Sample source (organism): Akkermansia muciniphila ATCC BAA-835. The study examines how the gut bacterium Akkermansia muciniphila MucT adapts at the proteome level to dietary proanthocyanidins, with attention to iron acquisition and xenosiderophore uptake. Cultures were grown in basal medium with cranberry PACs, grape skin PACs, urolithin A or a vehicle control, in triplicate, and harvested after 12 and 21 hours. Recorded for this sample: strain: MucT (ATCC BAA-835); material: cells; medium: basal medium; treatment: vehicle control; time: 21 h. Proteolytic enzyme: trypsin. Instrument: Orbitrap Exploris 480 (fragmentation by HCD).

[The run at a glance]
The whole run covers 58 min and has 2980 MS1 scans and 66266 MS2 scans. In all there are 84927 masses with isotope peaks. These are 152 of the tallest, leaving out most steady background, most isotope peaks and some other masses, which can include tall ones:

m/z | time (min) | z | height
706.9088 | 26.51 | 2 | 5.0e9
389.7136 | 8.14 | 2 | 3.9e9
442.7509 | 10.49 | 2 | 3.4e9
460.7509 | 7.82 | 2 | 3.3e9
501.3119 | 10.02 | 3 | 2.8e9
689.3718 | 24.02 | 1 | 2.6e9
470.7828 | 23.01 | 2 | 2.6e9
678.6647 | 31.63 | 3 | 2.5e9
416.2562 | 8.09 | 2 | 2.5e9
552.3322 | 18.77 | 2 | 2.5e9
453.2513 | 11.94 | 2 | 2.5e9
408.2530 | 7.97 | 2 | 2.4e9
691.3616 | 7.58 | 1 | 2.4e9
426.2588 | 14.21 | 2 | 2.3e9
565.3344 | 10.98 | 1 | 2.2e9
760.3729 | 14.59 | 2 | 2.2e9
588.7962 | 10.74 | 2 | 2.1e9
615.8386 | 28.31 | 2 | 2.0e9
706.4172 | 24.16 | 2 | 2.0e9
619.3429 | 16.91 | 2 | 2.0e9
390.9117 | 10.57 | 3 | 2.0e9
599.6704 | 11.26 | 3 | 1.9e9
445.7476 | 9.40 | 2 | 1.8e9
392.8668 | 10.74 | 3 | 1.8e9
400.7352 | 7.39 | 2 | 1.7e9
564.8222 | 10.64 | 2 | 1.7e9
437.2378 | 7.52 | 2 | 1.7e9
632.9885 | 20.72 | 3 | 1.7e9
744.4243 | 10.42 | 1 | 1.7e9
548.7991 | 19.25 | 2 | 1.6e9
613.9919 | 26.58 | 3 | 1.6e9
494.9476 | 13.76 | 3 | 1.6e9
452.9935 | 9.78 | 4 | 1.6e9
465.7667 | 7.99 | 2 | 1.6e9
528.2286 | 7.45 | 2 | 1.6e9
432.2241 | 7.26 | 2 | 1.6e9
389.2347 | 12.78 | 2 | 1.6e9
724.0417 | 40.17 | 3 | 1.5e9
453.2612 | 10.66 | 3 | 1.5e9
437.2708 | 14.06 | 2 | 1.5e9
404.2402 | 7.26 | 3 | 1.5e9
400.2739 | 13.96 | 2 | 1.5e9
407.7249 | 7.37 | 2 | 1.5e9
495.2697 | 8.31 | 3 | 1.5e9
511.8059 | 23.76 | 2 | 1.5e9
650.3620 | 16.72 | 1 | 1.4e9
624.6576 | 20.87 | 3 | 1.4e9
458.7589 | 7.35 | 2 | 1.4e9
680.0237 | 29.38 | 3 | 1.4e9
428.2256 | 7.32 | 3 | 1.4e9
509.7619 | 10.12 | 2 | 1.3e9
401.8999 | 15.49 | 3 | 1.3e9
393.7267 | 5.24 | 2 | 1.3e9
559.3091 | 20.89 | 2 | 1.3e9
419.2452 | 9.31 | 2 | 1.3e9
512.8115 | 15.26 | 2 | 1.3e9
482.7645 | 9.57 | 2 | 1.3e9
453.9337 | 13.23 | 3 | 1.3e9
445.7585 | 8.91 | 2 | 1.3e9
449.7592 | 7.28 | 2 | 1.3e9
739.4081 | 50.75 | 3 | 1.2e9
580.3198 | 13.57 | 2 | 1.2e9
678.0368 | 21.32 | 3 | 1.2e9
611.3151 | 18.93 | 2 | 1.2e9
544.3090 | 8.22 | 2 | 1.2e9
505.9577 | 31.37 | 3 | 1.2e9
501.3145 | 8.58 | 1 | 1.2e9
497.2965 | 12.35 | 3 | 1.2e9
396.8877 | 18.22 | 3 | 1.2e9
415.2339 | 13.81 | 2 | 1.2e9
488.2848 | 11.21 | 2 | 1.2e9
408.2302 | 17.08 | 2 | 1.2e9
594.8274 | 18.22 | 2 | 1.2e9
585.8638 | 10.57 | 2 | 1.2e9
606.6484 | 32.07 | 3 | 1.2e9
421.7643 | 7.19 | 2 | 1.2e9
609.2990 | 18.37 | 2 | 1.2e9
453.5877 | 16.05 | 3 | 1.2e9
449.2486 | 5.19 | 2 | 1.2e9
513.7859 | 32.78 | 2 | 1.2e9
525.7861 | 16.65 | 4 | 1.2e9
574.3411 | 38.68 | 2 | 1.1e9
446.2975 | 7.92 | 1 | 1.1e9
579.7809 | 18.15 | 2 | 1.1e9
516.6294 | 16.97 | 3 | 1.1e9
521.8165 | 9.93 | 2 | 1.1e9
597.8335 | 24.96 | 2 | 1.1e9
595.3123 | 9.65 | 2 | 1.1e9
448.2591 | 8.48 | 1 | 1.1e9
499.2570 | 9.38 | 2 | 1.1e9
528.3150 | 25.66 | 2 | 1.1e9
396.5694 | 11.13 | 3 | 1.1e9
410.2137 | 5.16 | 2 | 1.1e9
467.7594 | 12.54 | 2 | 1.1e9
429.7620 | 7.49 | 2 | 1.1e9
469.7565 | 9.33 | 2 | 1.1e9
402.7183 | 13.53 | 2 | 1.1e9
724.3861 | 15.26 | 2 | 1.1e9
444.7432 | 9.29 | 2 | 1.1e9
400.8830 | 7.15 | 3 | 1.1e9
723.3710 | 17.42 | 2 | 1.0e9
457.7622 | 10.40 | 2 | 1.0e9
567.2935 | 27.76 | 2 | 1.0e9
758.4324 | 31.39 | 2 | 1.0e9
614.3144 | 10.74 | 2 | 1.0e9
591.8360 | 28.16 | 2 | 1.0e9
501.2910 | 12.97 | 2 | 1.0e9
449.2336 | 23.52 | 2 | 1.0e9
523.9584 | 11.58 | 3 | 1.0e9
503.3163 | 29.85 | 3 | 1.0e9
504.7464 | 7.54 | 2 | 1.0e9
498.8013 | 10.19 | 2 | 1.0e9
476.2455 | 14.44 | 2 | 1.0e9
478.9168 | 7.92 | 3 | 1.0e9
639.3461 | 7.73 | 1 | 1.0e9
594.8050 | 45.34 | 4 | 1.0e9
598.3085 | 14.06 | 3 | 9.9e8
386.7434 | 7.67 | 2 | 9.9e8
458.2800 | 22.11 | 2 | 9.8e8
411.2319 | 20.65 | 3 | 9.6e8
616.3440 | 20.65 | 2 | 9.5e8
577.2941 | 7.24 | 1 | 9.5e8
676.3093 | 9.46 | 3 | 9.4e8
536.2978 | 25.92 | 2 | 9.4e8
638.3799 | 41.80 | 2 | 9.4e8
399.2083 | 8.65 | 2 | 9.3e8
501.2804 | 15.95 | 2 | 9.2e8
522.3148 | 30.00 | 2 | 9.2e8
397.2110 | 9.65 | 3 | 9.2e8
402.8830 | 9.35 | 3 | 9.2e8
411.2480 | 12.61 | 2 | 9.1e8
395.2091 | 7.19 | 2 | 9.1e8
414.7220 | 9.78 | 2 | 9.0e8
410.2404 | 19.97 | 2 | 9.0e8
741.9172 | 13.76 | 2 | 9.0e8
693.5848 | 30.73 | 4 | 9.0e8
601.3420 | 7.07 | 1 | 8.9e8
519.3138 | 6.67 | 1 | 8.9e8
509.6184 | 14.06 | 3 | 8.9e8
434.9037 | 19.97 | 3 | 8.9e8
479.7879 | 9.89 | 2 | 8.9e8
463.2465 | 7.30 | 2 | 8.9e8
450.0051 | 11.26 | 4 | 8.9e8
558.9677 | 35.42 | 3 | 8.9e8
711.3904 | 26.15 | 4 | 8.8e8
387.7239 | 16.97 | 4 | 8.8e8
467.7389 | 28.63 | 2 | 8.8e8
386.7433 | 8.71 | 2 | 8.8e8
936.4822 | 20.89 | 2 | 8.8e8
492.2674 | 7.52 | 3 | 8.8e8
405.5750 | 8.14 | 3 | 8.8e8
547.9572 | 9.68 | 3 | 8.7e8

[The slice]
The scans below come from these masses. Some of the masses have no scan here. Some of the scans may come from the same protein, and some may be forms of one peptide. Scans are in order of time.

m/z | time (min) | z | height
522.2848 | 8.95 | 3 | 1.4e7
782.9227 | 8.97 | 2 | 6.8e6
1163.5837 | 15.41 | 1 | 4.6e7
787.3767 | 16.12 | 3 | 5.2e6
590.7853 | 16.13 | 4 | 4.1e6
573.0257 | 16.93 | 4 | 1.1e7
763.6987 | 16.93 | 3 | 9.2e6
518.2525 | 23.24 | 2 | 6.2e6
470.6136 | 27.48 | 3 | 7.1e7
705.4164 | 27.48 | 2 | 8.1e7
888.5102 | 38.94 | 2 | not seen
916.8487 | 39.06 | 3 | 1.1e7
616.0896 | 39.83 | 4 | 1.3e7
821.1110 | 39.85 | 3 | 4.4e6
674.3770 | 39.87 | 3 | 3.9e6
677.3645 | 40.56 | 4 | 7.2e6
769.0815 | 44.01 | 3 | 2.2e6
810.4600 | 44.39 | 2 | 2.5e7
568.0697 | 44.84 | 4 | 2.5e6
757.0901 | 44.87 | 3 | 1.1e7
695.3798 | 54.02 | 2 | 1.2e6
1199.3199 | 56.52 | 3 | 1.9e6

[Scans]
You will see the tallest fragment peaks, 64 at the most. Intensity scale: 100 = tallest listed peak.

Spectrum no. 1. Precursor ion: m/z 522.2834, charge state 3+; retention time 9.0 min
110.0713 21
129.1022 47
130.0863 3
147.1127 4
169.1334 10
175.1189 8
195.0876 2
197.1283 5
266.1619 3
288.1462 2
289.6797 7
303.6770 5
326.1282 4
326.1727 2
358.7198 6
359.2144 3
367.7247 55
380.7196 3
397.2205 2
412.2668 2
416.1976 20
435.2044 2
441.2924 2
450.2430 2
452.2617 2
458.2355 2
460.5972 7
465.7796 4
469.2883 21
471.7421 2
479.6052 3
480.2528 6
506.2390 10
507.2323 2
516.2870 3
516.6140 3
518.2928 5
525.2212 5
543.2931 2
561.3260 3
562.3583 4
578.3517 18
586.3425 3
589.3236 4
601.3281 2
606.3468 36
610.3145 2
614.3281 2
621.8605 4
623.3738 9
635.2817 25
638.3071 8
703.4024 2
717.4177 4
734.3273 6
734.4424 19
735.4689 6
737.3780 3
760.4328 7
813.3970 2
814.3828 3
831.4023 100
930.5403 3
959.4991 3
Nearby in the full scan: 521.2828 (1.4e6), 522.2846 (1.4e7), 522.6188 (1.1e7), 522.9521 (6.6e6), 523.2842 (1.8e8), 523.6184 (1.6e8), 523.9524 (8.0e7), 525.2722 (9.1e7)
Ranked matches:
- RALAGHKPVEAMER 0.99
Explained peaks: H immonium (110.0713) | PV-CO internal (169.1334) | y(1) (175.1189) | GH internal (195.0876) | PV internal (197.1283) | HK internal (266.1619) | b(6)++ (303.6770) | PVE internal (326.1727) | b(7)-H2O++ (358.7198) | b(7)-NH3++ (359.2144) | b(7)++ (367.7247) | b(4) (412.2668) | y(3) (435.2044) | a(5) (441.2924) | b(5)-NH3 (452.2617) | b(5) (469.2883) | y(8)-NH3++ (471.7421) | y(8)++ (480.2528) | y(4) (506.2390) | parent-NH3+++ (516.6140) | a(6) (578.3517) | b(6)-NH3 (589.3236) | b(6) (606.3468) | y(5) (635.2817) | b(7)-NH3 (717.4177) | b(7) (734.4424) | y(7)-H2O (813.3970) | y(7)-NH3 (814.3828) | y(7) (831.4023) | y(8) (959.4991)

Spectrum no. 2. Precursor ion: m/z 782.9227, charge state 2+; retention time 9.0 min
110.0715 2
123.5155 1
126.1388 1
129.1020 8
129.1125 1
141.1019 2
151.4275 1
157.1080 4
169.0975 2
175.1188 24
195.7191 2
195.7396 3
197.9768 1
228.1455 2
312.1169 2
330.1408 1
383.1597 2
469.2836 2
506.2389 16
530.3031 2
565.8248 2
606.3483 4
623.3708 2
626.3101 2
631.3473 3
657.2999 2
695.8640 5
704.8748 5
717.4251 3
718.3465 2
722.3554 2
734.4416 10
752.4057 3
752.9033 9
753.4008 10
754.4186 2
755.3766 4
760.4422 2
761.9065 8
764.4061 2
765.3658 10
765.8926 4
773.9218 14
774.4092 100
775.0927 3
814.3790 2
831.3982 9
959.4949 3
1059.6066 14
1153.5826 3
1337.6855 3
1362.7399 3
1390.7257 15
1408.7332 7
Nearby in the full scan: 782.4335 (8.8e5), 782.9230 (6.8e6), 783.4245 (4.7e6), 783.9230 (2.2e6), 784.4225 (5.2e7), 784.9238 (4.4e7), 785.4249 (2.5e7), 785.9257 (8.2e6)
Same neutral mass as scan 1, at another charge and at about the same time. Recurring here: scan 1's b(5), b(6), b(7), y(1), y(4), y(7) and y(8).
Ranked matches:
- RALAGHKPVEAMER 0.99
Explained peaks: H immonium (110.0715) | a(1) (129.1125) | y(1)-H2O (157.1080) | y(1) (175.1188) | b(2) (228.1455) | b(5) (469.2836) | y(4) (506.2389) | b(10)++ (530.3031) | b(11)++ (565.8248) | b(6) (606.3483) | b(12)++ (631.3473) | b(13)++ (695.8640) | y(13)++ (704.8748) | b(7)-NH3 (717.4251) | b(7) (734.4416) | parent-H2O++ (773.9218) | parent-NH3++ (774.4092) | y(7)-NH3 (814.3790) | y(7) (831.3982) | y(8) (959.4949) | b(10) (1059.6066) | y(10) (1153.5826) | y(12) (1337.6855) | b(13) (1390.7257) | y(13) (1408.7332)

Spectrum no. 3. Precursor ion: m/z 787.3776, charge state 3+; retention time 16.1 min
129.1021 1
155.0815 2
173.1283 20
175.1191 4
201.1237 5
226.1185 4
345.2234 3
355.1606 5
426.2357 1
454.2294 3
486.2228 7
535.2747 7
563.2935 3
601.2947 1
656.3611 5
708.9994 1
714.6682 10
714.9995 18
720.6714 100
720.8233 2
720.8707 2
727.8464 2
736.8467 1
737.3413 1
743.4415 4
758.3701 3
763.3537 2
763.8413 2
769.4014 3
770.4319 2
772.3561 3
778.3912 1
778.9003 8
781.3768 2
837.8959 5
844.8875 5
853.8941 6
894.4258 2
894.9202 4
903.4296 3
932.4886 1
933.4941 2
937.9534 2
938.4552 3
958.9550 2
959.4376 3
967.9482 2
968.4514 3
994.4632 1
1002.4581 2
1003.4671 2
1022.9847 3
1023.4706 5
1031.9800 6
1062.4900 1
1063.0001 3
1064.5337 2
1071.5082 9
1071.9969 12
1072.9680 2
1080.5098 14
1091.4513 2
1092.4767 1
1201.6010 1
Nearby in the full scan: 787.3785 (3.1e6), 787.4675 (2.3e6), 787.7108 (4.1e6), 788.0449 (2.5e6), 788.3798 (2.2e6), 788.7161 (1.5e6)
Ranked matches:
- SLPGAEVYASSNDGRVRDHC[Propionamide]R 0.75
Explained peaks: PG internal (155.0815) | a(2) (173.1283) | y(1) (175.1191) | b(2) (201.1237) | PGA internal (226.1185) | PGAE internal (355.1606) | b(5) (426.2357) | PGAEV internal (454.2294) | y(3) (486.2228) | y(8)++ (535.2747) | y(19)+++ (720.6714) | y(12)-H2O++ (727.8464) | y(12)++ (736.8467) | y(20)+++ (758.3701) | y(13)-H2O++ (763.3537) | y(13)-NH3++ (763.8413) | y(13)++ (772.3561) | parent-H2O+++ (781.3768) | y(14)-H2O++ (844.8875) | y(14)++ (853.8941) | y(15)-H2O++ (894.4258) | y(15)-NH3++ (894.9202) | y(15)++ (903.4296) | b(18)++ (937.9534) | b(18)++ iso1 (938.4552) | y(16)-NH3++ (959.4376) | y(16)++ (967.9482) | y(16)++ iso1 (968.4514) | y(17)-H2O++ (994.4632) | y(17)++ (1003.4671) | y(18)-H2O++ (1022.9847) | y(18)-NH3++ (1023.4706) | y(18)++ (1031.9800) | y(19)-H2O++ (1071.5082) | y(19)-NH3++ (1071.9969) | y(19)++ (1080.5098)

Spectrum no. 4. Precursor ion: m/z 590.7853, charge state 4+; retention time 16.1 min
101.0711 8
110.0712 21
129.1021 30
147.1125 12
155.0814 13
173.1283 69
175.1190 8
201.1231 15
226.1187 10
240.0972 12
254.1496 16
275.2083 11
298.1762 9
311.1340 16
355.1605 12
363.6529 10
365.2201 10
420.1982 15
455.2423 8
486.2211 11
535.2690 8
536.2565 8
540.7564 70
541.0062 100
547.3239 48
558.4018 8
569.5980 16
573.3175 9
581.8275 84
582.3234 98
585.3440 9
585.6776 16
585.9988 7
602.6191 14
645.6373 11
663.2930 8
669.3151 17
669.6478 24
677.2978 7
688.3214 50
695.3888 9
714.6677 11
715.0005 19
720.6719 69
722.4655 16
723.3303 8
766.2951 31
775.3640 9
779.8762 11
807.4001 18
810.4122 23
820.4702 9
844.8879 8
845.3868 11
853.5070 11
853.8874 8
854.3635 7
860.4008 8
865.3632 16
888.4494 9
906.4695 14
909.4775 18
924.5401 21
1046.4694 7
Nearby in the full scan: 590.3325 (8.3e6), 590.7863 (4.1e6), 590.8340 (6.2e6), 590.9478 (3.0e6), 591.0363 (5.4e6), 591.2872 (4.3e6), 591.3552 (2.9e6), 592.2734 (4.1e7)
Ranked matches:
- SLPGAEVYASSNDGRVRDHC[Propionamide]R 0.70
Explained peaks: H immonium (110.0712) | a(2) (173.1283) | y(1) (175.1190) | b(2) (201.1231) | PGA internal (226.1187) | b(3) (298.1762) | PGAE internal (355.1605) | y(6)-NH3++ (420.1982) | y(3) (486.2211) | y(8)++ (535.2690) | y(19)++++ (540.7564) | y(19)++++ iso1 (541.0062) | y(14)+++ (569.5980) | y(15)+++ (602.6191) | y(16)+++ (645.6373) | y(17)+++ (669.3151) | y(17)+++ iso1 (669.6478) | y(18)+++ (688.3214) | y(19)+++ (720.6719) | y(14)-H2O++ (844.8879) | y(14)-NH3++ (845.3868) | y(14)++ (853.8874) | b(9) (888.4494)

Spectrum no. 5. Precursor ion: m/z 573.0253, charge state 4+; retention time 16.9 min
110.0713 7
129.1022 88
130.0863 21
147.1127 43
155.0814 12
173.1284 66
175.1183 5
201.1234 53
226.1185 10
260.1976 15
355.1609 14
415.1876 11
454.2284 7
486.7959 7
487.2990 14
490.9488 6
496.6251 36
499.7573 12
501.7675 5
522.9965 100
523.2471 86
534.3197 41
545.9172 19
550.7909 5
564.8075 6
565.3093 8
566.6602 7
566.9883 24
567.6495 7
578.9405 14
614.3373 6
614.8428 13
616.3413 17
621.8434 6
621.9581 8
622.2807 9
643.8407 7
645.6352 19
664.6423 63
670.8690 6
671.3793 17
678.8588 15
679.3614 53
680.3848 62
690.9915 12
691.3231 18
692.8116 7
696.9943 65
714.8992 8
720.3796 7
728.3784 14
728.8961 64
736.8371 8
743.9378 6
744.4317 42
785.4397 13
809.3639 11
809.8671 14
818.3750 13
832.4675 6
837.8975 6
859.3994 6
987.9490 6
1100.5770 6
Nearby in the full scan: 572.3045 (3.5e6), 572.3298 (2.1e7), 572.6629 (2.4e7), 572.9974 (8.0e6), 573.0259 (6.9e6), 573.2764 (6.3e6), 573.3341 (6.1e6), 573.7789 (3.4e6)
Ranked matches:
- SLPGAEVYASSNDGRVRDHCR 0.99
Explained peaks: H immonium (110.0713) | a(2) (173.1284) | y(1) (175.1183) | b(2) (201.1234) | PGA internal (226.1185) | PGAE internal (355.1609) | y(3) (415.1876) | PGAEV internal (454.2284) | y(8)++ (499.7573) | y(19)++++ (522.9965) | y(19)++++ iso1 (523.2471) | y(14)+++ (545.9172) | y(15)+++ (578.9405) | y(16)+++ (621.9581) | y(17)+++ (645.6352) | y(18)+++ (664.6423) | y(12)-NH3++ (692.8116) | y(19)+++ (696.9943) | y(13)++ (736.8371) | y(14)-H2O++ (809.3639) | y(14)-NH3++ (809.8671) | y(14)++ (818.3750) | y(15)-NH3++ (859.3994) | y(18)-NH3++ (987.9490)

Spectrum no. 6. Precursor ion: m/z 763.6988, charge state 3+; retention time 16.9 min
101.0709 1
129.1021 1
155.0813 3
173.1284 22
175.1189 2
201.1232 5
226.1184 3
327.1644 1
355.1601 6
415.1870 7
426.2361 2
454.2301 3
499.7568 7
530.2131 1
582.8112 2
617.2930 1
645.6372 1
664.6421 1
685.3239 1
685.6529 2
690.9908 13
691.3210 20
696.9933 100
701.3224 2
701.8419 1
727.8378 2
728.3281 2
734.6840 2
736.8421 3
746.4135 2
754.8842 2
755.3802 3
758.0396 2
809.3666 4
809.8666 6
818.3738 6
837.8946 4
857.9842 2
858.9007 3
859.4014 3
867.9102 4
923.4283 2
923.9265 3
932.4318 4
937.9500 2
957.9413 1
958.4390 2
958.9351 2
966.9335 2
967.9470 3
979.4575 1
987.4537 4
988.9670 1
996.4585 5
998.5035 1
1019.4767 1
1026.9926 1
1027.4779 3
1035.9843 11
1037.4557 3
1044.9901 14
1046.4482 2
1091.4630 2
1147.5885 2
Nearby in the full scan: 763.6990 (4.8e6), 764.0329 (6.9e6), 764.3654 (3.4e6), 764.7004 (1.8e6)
The same neutral mass as scan 5, at another charge and at about the same time. Recurring here: scan 5's b(2), y(1), y(3), y(8)++, y(13)++, y(14)++, y(18)+++ and y(19)+++.
Ranked matches:
- SLPGAEVYASSNDGRVRDHCR 0.99
Explained peaks: PG internal (155.0813) | a(2) (173.1284) | y(1) (175.1189) | b(2) (201.1232) | PGA internal (226.1184) | PGAE internal (355.1601) | y(3) (415.1870) | b(5) (426.2361) | PGAEV internal (454.2301) | y(8)++ (499.7568) | y(4) (530.2131) | PGAEVY internal (617.2930) | y(18)+++ (664.6421) | y(19)+++ (696.9933) | y(12)++ (701.3224) | y(13)-H2O++ (727.8378) | y(13)-NH3++ (728.3281) | y(20)+++ (734.6840) | y(13)++ (736.8421) | y(14)-H2O++ (809.3666) | y(14)-NH3++ (809.8666) | y(14)++ (818.3738) | y(15)-H2O++ (858.9007) | y(15)-NH3++ (859.4014) | y(15)++ (867.9102) | y(16)-H2O++ (923.4283) | y(16)-H2O++ iso1 (923.9265) | y(16)++ (932.4318) | b(18)++ (937.9500) | y(17)-H2O++ (958.9351) | y(17)++ (967.9470) | y(18)-H2O++ (987.4537) | y(18)++ (996.4585) | y(8) (998.5035) | y(19)-H2O++ (1035.9843) | y(19)++ (1044.9901)

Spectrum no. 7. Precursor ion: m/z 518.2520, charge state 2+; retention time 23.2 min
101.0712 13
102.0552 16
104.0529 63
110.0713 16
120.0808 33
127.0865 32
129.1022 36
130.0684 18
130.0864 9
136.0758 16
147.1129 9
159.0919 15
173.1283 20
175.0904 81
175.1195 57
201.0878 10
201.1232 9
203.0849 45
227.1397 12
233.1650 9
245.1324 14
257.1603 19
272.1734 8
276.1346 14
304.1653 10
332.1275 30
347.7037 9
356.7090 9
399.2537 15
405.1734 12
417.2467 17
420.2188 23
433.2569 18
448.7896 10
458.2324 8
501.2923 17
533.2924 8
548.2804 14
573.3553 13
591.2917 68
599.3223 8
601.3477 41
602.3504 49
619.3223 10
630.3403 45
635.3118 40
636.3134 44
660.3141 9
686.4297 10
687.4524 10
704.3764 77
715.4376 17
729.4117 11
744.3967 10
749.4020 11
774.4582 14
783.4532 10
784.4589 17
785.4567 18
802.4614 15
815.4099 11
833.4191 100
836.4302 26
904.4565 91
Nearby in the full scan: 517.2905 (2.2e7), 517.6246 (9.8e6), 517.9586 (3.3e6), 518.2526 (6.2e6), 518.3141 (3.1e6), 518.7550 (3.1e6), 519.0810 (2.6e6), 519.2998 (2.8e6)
Ranked matches:
- MAELC[Propionamide]IER 0.90
Explained peaks: E immonium (102.0552) | M immonium (104.0529) | a(2) (175.0904) | y(1) (175.1195) | AE internal (201.0878) | b(2) (203.0849) | y(2) (304.1653) | b(3) (332.1275) | y(3) (417.2467) | y(4) (591.2917) | y(5) (704.3764) | y(6)-H2O (815.4099) | y(6) (833.4191) | y(7) (904.4565)

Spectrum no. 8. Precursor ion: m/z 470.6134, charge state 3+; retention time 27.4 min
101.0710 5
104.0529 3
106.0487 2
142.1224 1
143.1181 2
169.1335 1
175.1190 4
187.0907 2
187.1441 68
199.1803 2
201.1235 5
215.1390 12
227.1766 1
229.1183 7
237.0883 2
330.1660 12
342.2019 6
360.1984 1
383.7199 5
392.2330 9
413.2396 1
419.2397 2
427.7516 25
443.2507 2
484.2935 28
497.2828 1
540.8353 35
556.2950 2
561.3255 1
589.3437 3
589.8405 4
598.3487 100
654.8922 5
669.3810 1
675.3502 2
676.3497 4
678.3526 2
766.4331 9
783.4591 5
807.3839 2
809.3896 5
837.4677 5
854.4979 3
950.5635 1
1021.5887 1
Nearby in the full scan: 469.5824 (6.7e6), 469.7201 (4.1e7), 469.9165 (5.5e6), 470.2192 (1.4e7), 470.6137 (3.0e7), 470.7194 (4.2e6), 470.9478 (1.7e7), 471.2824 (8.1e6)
Ranked matches:
- TLDLIAPIGRGQR 0.99
Explained peaks: Q immonium (101.0710) | y(1) (175.1190) | a(2) (187.1441) | LI-CO internal (199.1803) | LD-CO internal (201.1235) | b(2) (215.1390) | LI internal (227.1766) | LD internal (229.1183) | b(3) (330.1660) | LDL internal (342.2019) | y(3) (360.1984) | y(7)-NH3++ (383.7199) | y(7)++ (392.2330) | DLIA internal (413.2396) | y(8)-NH3++ (419.2397) | y(8)++ (427.7516) | b(4) (443.2507) | y(9)++ (484.2935) | y(10)++ (540.8353) | y(5)-NH3 (556.2950) | y(11)-H2O++ (589.3437) | y(11)-NH3++ (589.8405) | y(11)++ (598.3487) | y(12)++ (654.8922) | y(6)-NH3 (669.3810) | y(7)-NH3 (766.4331) | y(7) (783.4591) | y(8)-NH3 (837.4677) | y(8) (854.4979)

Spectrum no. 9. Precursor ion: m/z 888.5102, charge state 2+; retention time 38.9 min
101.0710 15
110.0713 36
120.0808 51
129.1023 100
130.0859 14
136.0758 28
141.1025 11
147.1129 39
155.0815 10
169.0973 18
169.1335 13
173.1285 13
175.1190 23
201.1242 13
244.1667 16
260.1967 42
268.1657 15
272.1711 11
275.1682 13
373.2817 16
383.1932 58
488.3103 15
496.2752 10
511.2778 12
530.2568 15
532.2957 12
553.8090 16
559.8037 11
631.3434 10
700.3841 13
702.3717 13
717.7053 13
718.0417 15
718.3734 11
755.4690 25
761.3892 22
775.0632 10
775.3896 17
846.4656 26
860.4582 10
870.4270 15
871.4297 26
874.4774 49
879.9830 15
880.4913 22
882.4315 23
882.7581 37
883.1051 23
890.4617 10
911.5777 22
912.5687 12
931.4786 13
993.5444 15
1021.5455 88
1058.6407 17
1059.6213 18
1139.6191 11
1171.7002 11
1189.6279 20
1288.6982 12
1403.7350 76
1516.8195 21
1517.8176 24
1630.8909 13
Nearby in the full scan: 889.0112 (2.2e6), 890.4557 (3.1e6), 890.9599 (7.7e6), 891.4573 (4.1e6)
Ranked matches:
- RIAEQYIFPAVDILK 0.99
Explained peaks: Q immonium (101.0710) | F immonium (120.0808) | y(1)-H2O (129.1023) | y(1)-NH3 (130.0859) | Y immonium (136.0758) | PA-CO internal (141.1025) | y(1) (147.1129) | PA internal (169.0973) | y(2) (260.1967) | PAV internal (268.1657) | y(3) (373.2817) | PAVD internal (383.1932) | y(4) (488.3103) | PAVDI internal (496.2752) | b(8)++ (511.2778) | b(9)++ (559.8037) | b(12)++ (702.3717) | y(7) (755.4690) | b(6) (761.3892) | b(7) (874.4774) | b(8) (1021.5455) | b(10) (1189.6279) | b(11) (1288.6982) | b(12) (1403.7350) | b(13) (1516.8195) | b(13) iso1 (1517.8176)

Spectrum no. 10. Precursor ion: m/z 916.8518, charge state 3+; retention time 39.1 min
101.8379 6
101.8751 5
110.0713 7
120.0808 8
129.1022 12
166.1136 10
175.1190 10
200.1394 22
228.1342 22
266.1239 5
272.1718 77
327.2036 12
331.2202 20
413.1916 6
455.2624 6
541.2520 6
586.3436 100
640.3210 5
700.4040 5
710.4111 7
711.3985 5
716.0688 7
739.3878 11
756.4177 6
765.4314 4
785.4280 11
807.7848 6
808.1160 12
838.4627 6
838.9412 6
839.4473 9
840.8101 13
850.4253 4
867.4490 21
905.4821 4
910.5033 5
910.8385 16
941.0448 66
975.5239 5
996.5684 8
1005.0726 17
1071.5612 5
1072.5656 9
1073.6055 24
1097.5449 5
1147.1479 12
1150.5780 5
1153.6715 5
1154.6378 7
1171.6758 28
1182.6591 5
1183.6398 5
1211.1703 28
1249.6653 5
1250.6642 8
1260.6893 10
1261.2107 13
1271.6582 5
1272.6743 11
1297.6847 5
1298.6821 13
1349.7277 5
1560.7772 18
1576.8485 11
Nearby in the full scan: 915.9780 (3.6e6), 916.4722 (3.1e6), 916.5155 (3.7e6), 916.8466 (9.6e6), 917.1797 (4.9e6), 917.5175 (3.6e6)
Ranked matches: no reliable match

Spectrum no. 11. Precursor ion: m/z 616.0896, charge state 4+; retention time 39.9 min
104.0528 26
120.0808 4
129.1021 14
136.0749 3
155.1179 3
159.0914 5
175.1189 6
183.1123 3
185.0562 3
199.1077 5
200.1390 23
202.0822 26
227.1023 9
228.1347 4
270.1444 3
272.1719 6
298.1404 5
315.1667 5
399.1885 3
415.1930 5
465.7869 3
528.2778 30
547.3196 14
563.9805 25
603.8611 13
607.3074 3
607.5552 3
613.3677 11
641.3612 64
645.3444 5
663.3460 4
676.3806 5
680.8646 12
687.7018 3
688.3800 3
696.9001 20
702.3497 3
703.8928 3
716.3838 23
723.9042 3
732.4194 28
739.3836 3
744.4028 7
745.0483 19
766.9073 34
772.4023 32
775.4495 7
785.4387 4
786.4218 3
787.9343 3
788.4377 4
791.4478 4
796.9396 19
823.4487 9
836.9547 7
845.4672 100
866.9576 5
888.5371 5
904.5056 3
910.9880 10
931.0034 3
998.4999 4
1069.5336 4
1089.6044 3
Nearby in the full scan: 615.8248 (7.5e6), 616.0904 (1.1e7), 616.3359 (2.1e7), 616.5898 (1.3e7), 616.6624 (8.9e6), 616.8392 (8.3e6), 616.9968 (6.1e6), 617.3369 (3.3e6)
Ranked matches:
- REELIMPEAWLYKMNLIRR 0.99
Explained peaks: M immonium (104.0528) | Y immonium (136.0749) | W immonium (159.0914) | y(1) (175.1189) | PE-CO internal (199.1077) | NL-CO internal (200.1390) | PE internal (227.1023) | NL internal (228.1347) | PEA internal (298.1404) | b(3) (415.1930) | y(7)++ (465.7869) | b(4) (528.2778) | y(8)++ (547.3196) | y(13)+++ (563.9805) | y(9)++ (603.8611) | a(5) (613.3677) | b(5) (641.3612) | y(10)++ (696.9001) | y(11)-NH3++ (723.9042) | y(11)++ (732.4194) | a(6) (744.4028) | b(6) (772.4023) | y(6)-NH3 (785.4387) | y(12)-H2O++ (787.9343) | y(12)-H2O++ iso1 (788.4377) | y(12)++ (796.9396) | y(13)-NH3++ (836.9547) | y(13)++ (845.4672) | y(14)++ (910.9880) | b(8) (998.4999) | b(9) (1069.5336)

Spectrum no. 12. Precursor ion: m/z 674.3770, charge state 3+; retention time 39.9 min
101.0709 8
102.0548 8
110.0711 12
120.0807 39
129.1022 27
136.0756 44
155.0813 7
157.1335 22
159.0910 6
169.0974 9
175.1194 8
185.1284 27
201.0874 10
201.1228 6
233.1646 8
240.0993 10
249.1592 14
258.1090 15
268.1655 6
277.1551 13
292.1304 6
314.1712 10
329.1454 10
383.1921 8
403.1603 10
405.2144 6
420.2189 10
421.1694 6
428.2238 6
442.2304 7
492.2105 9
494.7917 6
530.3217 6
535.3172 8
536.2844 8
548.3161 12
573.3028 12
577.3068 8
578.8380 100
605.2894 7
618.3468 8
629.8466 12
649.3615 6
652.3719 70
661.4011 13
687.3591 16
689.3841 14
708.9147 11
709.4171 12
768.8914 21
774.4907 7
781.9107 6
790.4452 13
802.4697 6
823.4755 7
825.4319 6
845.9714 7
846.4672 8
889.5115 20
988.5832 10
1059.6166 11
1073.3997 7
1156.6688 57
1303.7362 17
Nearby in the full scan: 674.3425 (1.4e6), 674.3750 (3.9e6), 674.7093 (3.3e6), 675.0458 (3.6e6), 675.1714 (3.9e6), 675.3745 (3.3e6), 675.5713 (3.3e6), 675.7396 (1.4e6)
Ranked matches:
- IAEQYIFPAVDILKSGTR 0.99
Explained peaks: Q immonium (101.0709) | E immonium (102.0548) | F immonium (120.0807) | Y immonium (136.0756) | a(2) (157.1335) | PA internal (169.0974) | y(1) (175.1194) | b(2) (185.1284) | AE internal (201.0874) | EQ-H2O internal (240.0993) | YI-CO internal (249.1592) | EQ internal (258.1090) | PAV internal (268.1655) | YI internal (277.1551) | QY internal (292.1304) | b(3) (314.1712) | AEQ internal (329.1454) | PAVD internal (383.1921) | EQY-H2O internal (403.1603) | QYI internal (405.2144) | y(4) (420.2189) | EQY internal (421.1694) | b(4) (442.2304) | AEQY internal (492.2105) | y(9)++ (494.7917) | y(5) (548.3161) | y(11)++ (578.8380) | b(5) (605.2894) | y(12)++ (652.3719) | y(6) (661.4011) | y(13)++ (708.9147) | y(13)++ iso1 (709.4171) | y(7) (774.4907) | y(14)++ (790.4452) | y(8) (889.5115) | y(9) (988.5832) | y(10) (1059.6166) | y(11) (1156.6688) | y(12) (1303.7362)

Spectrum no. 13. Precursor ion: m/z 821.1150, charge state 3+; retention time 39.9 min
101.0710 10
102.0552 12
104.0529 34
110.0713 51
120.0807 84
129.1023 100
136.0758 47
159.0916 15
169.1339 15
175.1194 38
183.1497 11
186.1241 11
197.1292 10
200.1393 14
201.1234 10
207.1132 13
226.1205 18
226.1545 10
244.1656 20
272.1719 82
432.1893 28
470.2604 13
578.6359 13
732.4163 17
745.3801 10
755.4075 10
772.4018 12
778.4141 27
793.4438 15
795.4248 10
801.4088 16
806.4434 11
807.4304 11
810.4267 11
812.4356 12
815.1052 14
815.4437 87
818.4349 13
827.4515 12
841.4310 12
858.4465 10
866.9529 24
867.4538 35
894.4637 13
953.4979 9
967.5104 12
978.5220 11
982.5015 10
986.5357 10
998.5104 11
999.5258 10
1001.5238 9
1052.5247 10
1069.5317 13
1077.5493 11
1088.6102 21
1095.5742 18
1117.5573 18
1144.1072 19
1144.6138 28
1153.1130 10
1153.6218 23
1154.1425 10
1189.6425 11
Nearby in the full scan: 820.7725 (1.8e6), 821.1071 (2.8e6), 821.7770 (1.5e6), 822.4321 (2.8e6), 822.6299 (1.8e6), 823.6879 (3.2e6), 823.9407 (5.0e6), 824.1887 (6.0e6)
The same neutral mass as scan 11, at another charge and at about the same time. Recurring here: scan 11's b(6), b(8), b(9), y(1) and y(11)++.
Ranked matches:
- REELIMPEAWLYKMNLIRR 0.90
Explained peaks: E immonium (102.0552) | M immonium (104.0529) | Y immonium (136.0758) | W immonium (159.0916) | y(1) (175.1194) | y(11)++ (732.4163) | b(6) (772.4018) | parent-H2O+++ (815.1052) | parent-NH3+++ (815.4437) | y(15)++ (967.5104) | b(8) (998.5104) | b(9)-NH3 (1052.5247) | b(9) (1069.5317) | y(17)++ (1088.6102) | b(18)++ (1144.1072) | y(18)-NH3++ (1144.6138) | y(18)++ (1153.1130) | y(18)++ iso1 (1153.6218)

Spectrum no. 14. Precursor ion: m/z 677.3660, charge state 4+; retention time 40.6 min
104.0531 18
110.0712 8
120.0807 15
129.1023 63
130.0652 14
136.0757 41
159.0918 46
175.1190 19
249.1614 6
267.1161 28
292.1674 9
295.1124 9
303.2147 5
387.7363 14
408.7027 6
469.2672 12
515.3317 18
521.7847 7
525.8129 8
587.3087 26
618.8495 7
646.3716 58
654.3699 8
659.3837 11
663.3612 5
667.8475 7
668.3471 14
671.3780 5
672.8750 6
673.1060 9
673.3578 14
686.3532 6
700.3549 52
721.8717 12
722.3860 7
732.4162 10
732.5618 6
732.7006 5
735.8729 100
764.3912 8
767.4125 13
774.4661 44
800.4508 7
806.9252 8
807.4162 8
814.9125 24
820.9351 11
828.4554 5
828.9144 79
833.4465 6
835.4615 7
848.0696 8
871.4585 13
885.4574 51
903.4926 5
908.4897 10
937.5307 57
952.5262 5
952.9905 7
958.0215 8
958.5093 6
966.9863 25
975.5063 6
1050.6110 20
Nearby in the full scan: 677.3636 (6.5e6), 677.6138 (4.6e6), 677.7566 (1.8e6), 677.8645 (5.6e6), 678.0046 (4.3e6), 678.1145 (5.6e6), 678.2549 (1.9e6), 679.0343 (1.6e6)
Ranked matches:
- SGTRREELIMPEAWLYKMNLIR 0.90
Explained peaks: M immonium (104.0531) | Y immonium (136.0757) | W immonium (159.0918) | y(1) (175.1190) | YK internal (292.1674) | y(6)++ (387.7363) | b(7)++ (408.7027) | y(7)++ (469.2672) | y(4) (515.3317) | b(9)++ (521.7847) | y(8)++ (525.8129) | b(10)++ (587.3087) | y(9)++ (618.8495) | y(5) (646.3716) | y(10)++ (654.3699) | parent-NH3++++ (673.1060) | parent-NH3++++ iso1 (673.3578) | b(12)++ (700.3549) | b(13)++ (735.8729) | y(12)++ (767.4125) | y(6) (774.4661) | b(14)++ (828.9144) | b(15)++ (885.4574) | y(7) (937.5307) | b(16)++ (966.9863) | y(8) (1050.6110)

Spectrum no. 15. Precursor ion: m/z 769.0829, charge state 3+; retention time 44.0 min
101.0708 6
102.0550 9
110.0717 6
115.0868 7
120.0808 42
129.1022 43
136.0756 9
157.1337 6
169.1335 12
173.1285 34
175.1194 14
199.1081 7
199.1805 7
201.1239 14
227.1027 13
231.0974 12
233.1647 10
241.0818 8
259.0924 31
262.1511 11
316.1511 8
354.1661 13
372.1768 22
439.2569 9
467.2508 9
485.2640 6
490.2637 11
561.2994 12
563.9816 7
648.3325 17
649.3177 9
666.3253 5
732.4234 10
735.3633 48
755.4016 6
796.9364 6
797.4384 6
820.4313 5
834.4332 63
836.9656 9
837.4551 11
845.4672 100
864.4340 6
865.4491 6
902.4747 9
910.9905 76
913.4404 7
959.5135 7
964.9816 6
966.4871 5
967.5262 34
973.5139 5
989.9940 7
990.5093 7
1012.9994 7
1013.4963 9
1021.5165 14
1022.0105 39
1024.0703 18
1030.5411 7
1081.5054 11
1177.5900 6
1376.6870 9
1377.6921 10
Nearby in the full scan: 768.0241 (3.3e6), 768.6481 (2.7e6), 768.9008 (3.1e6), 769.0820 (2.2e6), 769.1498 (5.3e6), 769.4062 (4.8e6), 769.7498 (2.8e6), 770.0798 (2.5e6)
Against scan 13, the neutral mass is about 156.10 Da lighter. Shared peaks include that scan's y(1), y(11)++ and y(15)++. Shifted by that mass: that scan's b(9) to 913.4404 (b(8) here).
Ranked matches:
- EELIMPEAWLYKMNLIRR 0.90
Explained peaks: a(1) (102.0550) | Y immonium (136.0756) | y(1) (175.1194) | PE-CO internal (199.1081) | PE internal (227.1027) | a(2) (231.0974) | b(2)-H2O (241.0818) | b(2) (259.0924) | b(3)-H2O (354.1661) | b(3) (372.1768) | b(4)-H2O (467.2508) | b(4) (485.2640) | y(11)++ (732.4234) | y(12)++ (796.9364) | y(12)++ iso1 (797.4384) | y(13)-NH3++ (836.9656) | y(13)++ (845.4672) | y(14)-NH3++ (902.4747) | y(14)++ (910.9905) | b(8) (913.4404) | y(15)++ (967.5262) | y(16)++ (1024.0703) | b(9)-H2O (1081.5054)
Further peaks fit a co-eluting peptide: SLDAYLRM[Oxidation]PDVVKFFENPVVSSAVESR, 4+, precursor 768.65. Ions: b(2) (201.1239) | y(2) (262.1511) | b(3) (316.1511) | y(4) (490.2637) | y(5) (561.2994) | y(6) (648.3325) | y(7) (735.3633) | y(8) (834.4332) | b(12) (1376.6870)

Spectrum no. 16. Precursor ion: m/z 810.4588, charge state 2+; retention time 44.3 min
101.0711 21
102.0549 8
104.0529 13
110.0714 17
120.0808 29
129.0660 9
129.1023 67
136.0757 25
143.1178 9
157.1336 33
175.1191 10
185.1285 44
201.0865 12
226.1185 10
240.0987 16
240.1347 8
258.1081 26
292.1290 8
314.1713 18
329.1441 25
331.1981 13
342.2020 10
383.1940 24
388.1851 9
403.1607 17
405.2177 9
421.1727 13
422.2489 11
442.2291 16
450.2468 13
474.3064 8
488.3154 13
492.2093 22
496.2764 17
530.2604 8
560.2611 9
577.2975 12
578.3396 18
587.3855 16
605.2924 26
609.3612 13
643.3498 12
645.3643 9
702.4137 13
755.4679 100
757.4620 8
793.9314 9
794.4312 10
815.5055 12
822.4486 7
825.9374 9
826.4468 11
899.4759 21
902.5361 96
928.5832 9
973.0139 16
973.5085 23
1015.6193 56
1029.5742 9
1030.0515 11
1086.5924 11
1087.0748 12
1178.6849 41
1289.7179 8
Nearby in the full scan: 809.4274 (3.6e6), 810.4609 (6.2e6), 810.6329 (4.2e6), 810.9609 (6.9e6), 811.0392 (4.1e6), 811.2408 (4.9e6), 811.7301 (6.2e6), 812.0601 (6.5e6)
Against scan 12, the neutral mass is about 401.21 Da lighter. Recurring here: that scan's b(2), b(3), b(4) and b(5). Moved by the same mass: that scan's y(11) to 755.4679 (y(7) here), y(12) to 902.5361 (y(8) here).
Ranked matches:
- IAEQYIFPAVDILK 0.99
Explained peaks: Q immonium (101.0711) | E immonium (102.0549) | F immonium (120.0808) | y(1)-H2O (129.1023) | Y immonium (136.0757) | a(2) (157.1336) | b(2) (185.1285) | AE internal (201.0865) | EQ-H2O internal (240.0987) | EQ internal (258.1081) | QY internal (292.1290) | b(3) (314.1713) | AEQ internal (329.1441) | DIL internal (342.2020) | PAVD internal (383.1940) | EQY-H2O internal (403.1607) | EQY internal (421.1727) | b(4) (442.2291) | AEQY internal (492.2093) | PAVDI internal (496.2764) | a(5) (577.2975) | b(5) (605.2924) | PAVDIL internal (609.3612) | y(11)-NH3++ (645.3643) | y(7) (755.4679) | y(8) (902.5361) | y(9) (1015.6193) | y(10) (1178.6849) | y(11)-NH3 (1289.7179)

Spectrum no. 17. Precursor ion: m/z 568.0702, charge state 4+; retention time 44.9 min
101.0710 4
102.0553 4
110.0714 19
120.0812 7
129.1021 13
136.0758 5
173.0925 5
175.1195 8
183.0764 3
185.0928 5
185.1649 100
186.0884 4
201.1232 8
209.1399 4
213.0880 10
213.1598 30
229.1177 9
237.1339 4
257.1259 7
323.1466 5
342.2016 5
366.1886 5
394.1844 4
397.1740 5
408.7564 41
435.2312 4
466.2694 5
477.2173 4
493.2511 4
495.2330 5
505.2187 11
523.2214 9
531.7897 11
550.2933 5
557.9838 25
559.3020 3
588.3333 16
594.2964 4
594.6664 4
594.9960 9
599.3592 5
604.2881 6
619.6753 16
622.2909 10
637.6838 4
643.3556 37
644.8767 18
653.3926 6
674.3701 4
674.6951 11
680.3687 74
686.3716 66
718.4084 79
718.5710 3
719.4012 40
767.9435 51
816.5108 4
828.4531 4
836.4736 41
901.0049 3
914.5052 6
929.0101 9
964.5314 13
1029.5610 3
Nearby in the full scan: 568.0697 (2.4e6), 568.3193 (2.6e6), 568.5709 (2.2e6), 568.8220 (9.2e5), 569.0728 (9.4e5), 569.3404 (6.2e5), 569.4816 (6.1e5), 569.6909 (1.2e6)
Ranked matches:
- LVEAGQHVFLLMDSITRLAR 0.99
Explained peaks: Q immonium (101.0710) | E immonium (102.0553) | H immonium (110.0714) | F immonium (120.0812) | y(1) (175.1195) | a(2) (185.1649) | GQ internal (186.0884) | SI internal (201.1232) | HV-CO internal (209.1399) | b(2) (213.1598) | VE internal (229.1177) | HV internal (237.1339) | AGQ internal (257.1259) | GQH internal (323.1466) | b(3) (342.2016) | AGQH internal (394.1844) | y(7)++ (408.7564) | y(8)++ (466.2694) | y(9)++ (531.7897) | y(14)+++ (557.9838) | y(10)++ (588.3333) | y(5)-NH3 (599.3592) | y(16)+++ (619.6753) | b(17)+++ (637.6838) | y(17)+++ (643.3556) | y(11)++ (644.8767) | y(18)+++ (686.3716) | y(12)++ (718.4084) | y(13)++ (767.9435) | y(7) (816.5108) | y(14)++ (836.4736) | y(8)-NH3 (914.5052) | y(16)++ (929.0101) | y(17)++ (964.5314)

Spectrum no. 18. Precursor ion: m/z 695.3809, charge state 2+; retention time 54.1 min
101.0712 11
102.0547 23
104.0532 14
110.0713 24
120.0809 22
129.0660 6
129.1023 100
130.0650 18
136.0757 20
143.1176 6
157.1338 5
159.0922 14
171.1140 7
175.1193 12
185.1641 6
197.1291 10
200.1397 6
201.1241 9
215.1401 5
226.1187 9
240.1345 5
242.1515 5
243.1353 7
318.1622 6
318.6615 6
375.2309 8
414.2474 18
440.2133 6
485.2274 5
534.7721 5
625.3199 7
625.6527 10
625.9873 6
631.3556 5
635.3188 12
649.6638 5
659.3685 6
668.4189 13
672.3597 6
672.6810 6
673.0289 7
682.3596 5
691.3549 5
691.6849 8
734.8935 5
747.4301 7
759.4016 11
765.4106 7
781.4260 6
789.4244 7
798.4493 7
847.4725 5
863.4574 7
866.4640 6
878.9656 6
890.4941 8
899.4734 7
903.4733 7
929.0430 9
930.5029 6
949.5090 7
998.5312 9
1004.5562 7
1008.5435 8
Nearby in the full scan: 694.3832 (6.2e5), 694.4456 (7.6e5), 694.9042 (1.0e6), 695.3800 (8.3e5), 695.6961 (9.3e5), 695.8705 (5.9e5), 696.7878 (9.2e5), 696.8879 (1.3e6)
Ranked matches: no confident match

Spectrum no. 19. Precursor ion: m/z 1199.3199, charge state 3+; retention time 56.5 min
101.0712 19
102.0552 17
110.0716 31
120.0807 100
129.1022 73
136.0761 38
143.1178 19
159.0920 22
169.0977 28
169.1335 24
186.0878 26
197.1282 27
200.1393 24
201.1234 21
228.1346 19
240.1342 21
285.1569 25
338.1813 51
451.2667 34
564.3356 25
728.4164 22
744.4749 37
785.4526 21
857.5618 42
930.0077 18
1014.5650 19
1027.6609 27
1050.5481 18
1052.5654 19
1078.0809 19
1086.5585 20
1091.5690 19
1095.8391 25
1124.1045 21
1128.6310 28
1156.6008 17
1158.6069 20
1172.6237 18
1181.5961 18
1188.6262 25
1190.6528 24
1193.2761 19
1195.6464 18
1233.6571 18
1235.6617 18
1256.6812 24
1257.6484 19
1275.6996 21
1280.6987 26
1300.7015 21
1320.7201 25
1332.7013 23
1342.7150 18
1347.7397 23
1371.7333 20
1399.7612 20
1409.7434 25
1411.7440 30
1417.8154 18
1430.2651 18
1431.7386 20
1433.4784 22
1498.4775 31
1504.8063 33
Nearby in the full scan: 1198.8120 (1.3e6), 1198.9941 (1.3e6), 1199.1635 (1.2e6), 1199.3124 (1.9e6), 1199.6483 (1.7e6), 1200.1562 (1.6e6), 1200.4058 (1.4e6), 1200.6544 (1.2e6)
Ranked matches: not identified

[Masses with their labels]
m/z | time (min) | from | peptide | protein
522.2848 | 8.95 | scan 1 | RALAGHKPVEAMER | rho
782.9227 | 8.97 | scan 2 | RALAGHKPVEAMER | rho
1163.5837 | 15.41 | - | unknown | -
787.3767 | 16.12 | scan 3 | SLPGAEVYASSNDGRVRDHC[Propionamide]R (uncertain) | rho, if the peptide is right
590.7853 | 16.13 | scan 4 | SLPGAEVYASSNDGRVRDHC[Propionamide]R (uncertain) | rho, if the peptide is right
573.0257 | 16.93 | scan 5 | SLPGAEVYASSNDGRVRDHCR | rho
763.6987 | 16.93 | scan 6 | SLPGAEVYASSNDGRVRDHCR | rho
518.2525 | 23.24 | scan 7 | MAELC[Propionamide]IER | rho
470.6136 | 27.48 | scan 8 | TLDLIAPIGRGQR | rho
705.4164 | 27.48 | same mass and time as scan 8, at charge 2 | TLDLIAPIGRGQR | rho
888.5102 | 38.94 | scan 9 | RIAEQYIFPAVDILK | rho
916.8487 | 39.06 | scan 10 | unknown | -
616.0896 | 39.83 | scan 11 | REELIMPEAWLYKMNLIRR | rho
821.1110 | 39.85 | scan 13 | REELIMPEAWLYKMNLIRR | rho
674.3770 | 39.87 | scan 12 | IAEQYIFPAVDILKSGTR | rho
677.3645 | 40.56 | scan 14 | SGTRREELIMPEAWLYKMNLIR | rho
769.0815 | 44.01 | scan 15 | EELIMPEAWLYKMNLIRR | rho
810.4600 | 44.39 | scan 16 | IAEQYIFPAVDILK | rho
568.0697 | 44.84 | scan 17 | LVEAGQHVFLLMDSITRLAR | rho
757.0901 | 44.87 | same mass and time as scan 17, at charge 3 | LVEAGQHVFLLMDSITRLAR | rho
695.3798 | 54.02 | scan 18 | unknown | -
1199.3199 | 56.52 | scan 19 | unknown | -

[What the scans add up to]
- Scans 1, 2, 5, 6, 7, 8, 9, 11, 12, 13, 14, 15, 16 and 17: 11 peptides of Transcription termination factor Rho (rho, B2UQ10). These scans cover residues 398-410, 460-488, 492-511 and 587-637 of its 659 residues. Scans 3 and 4 may belong here too.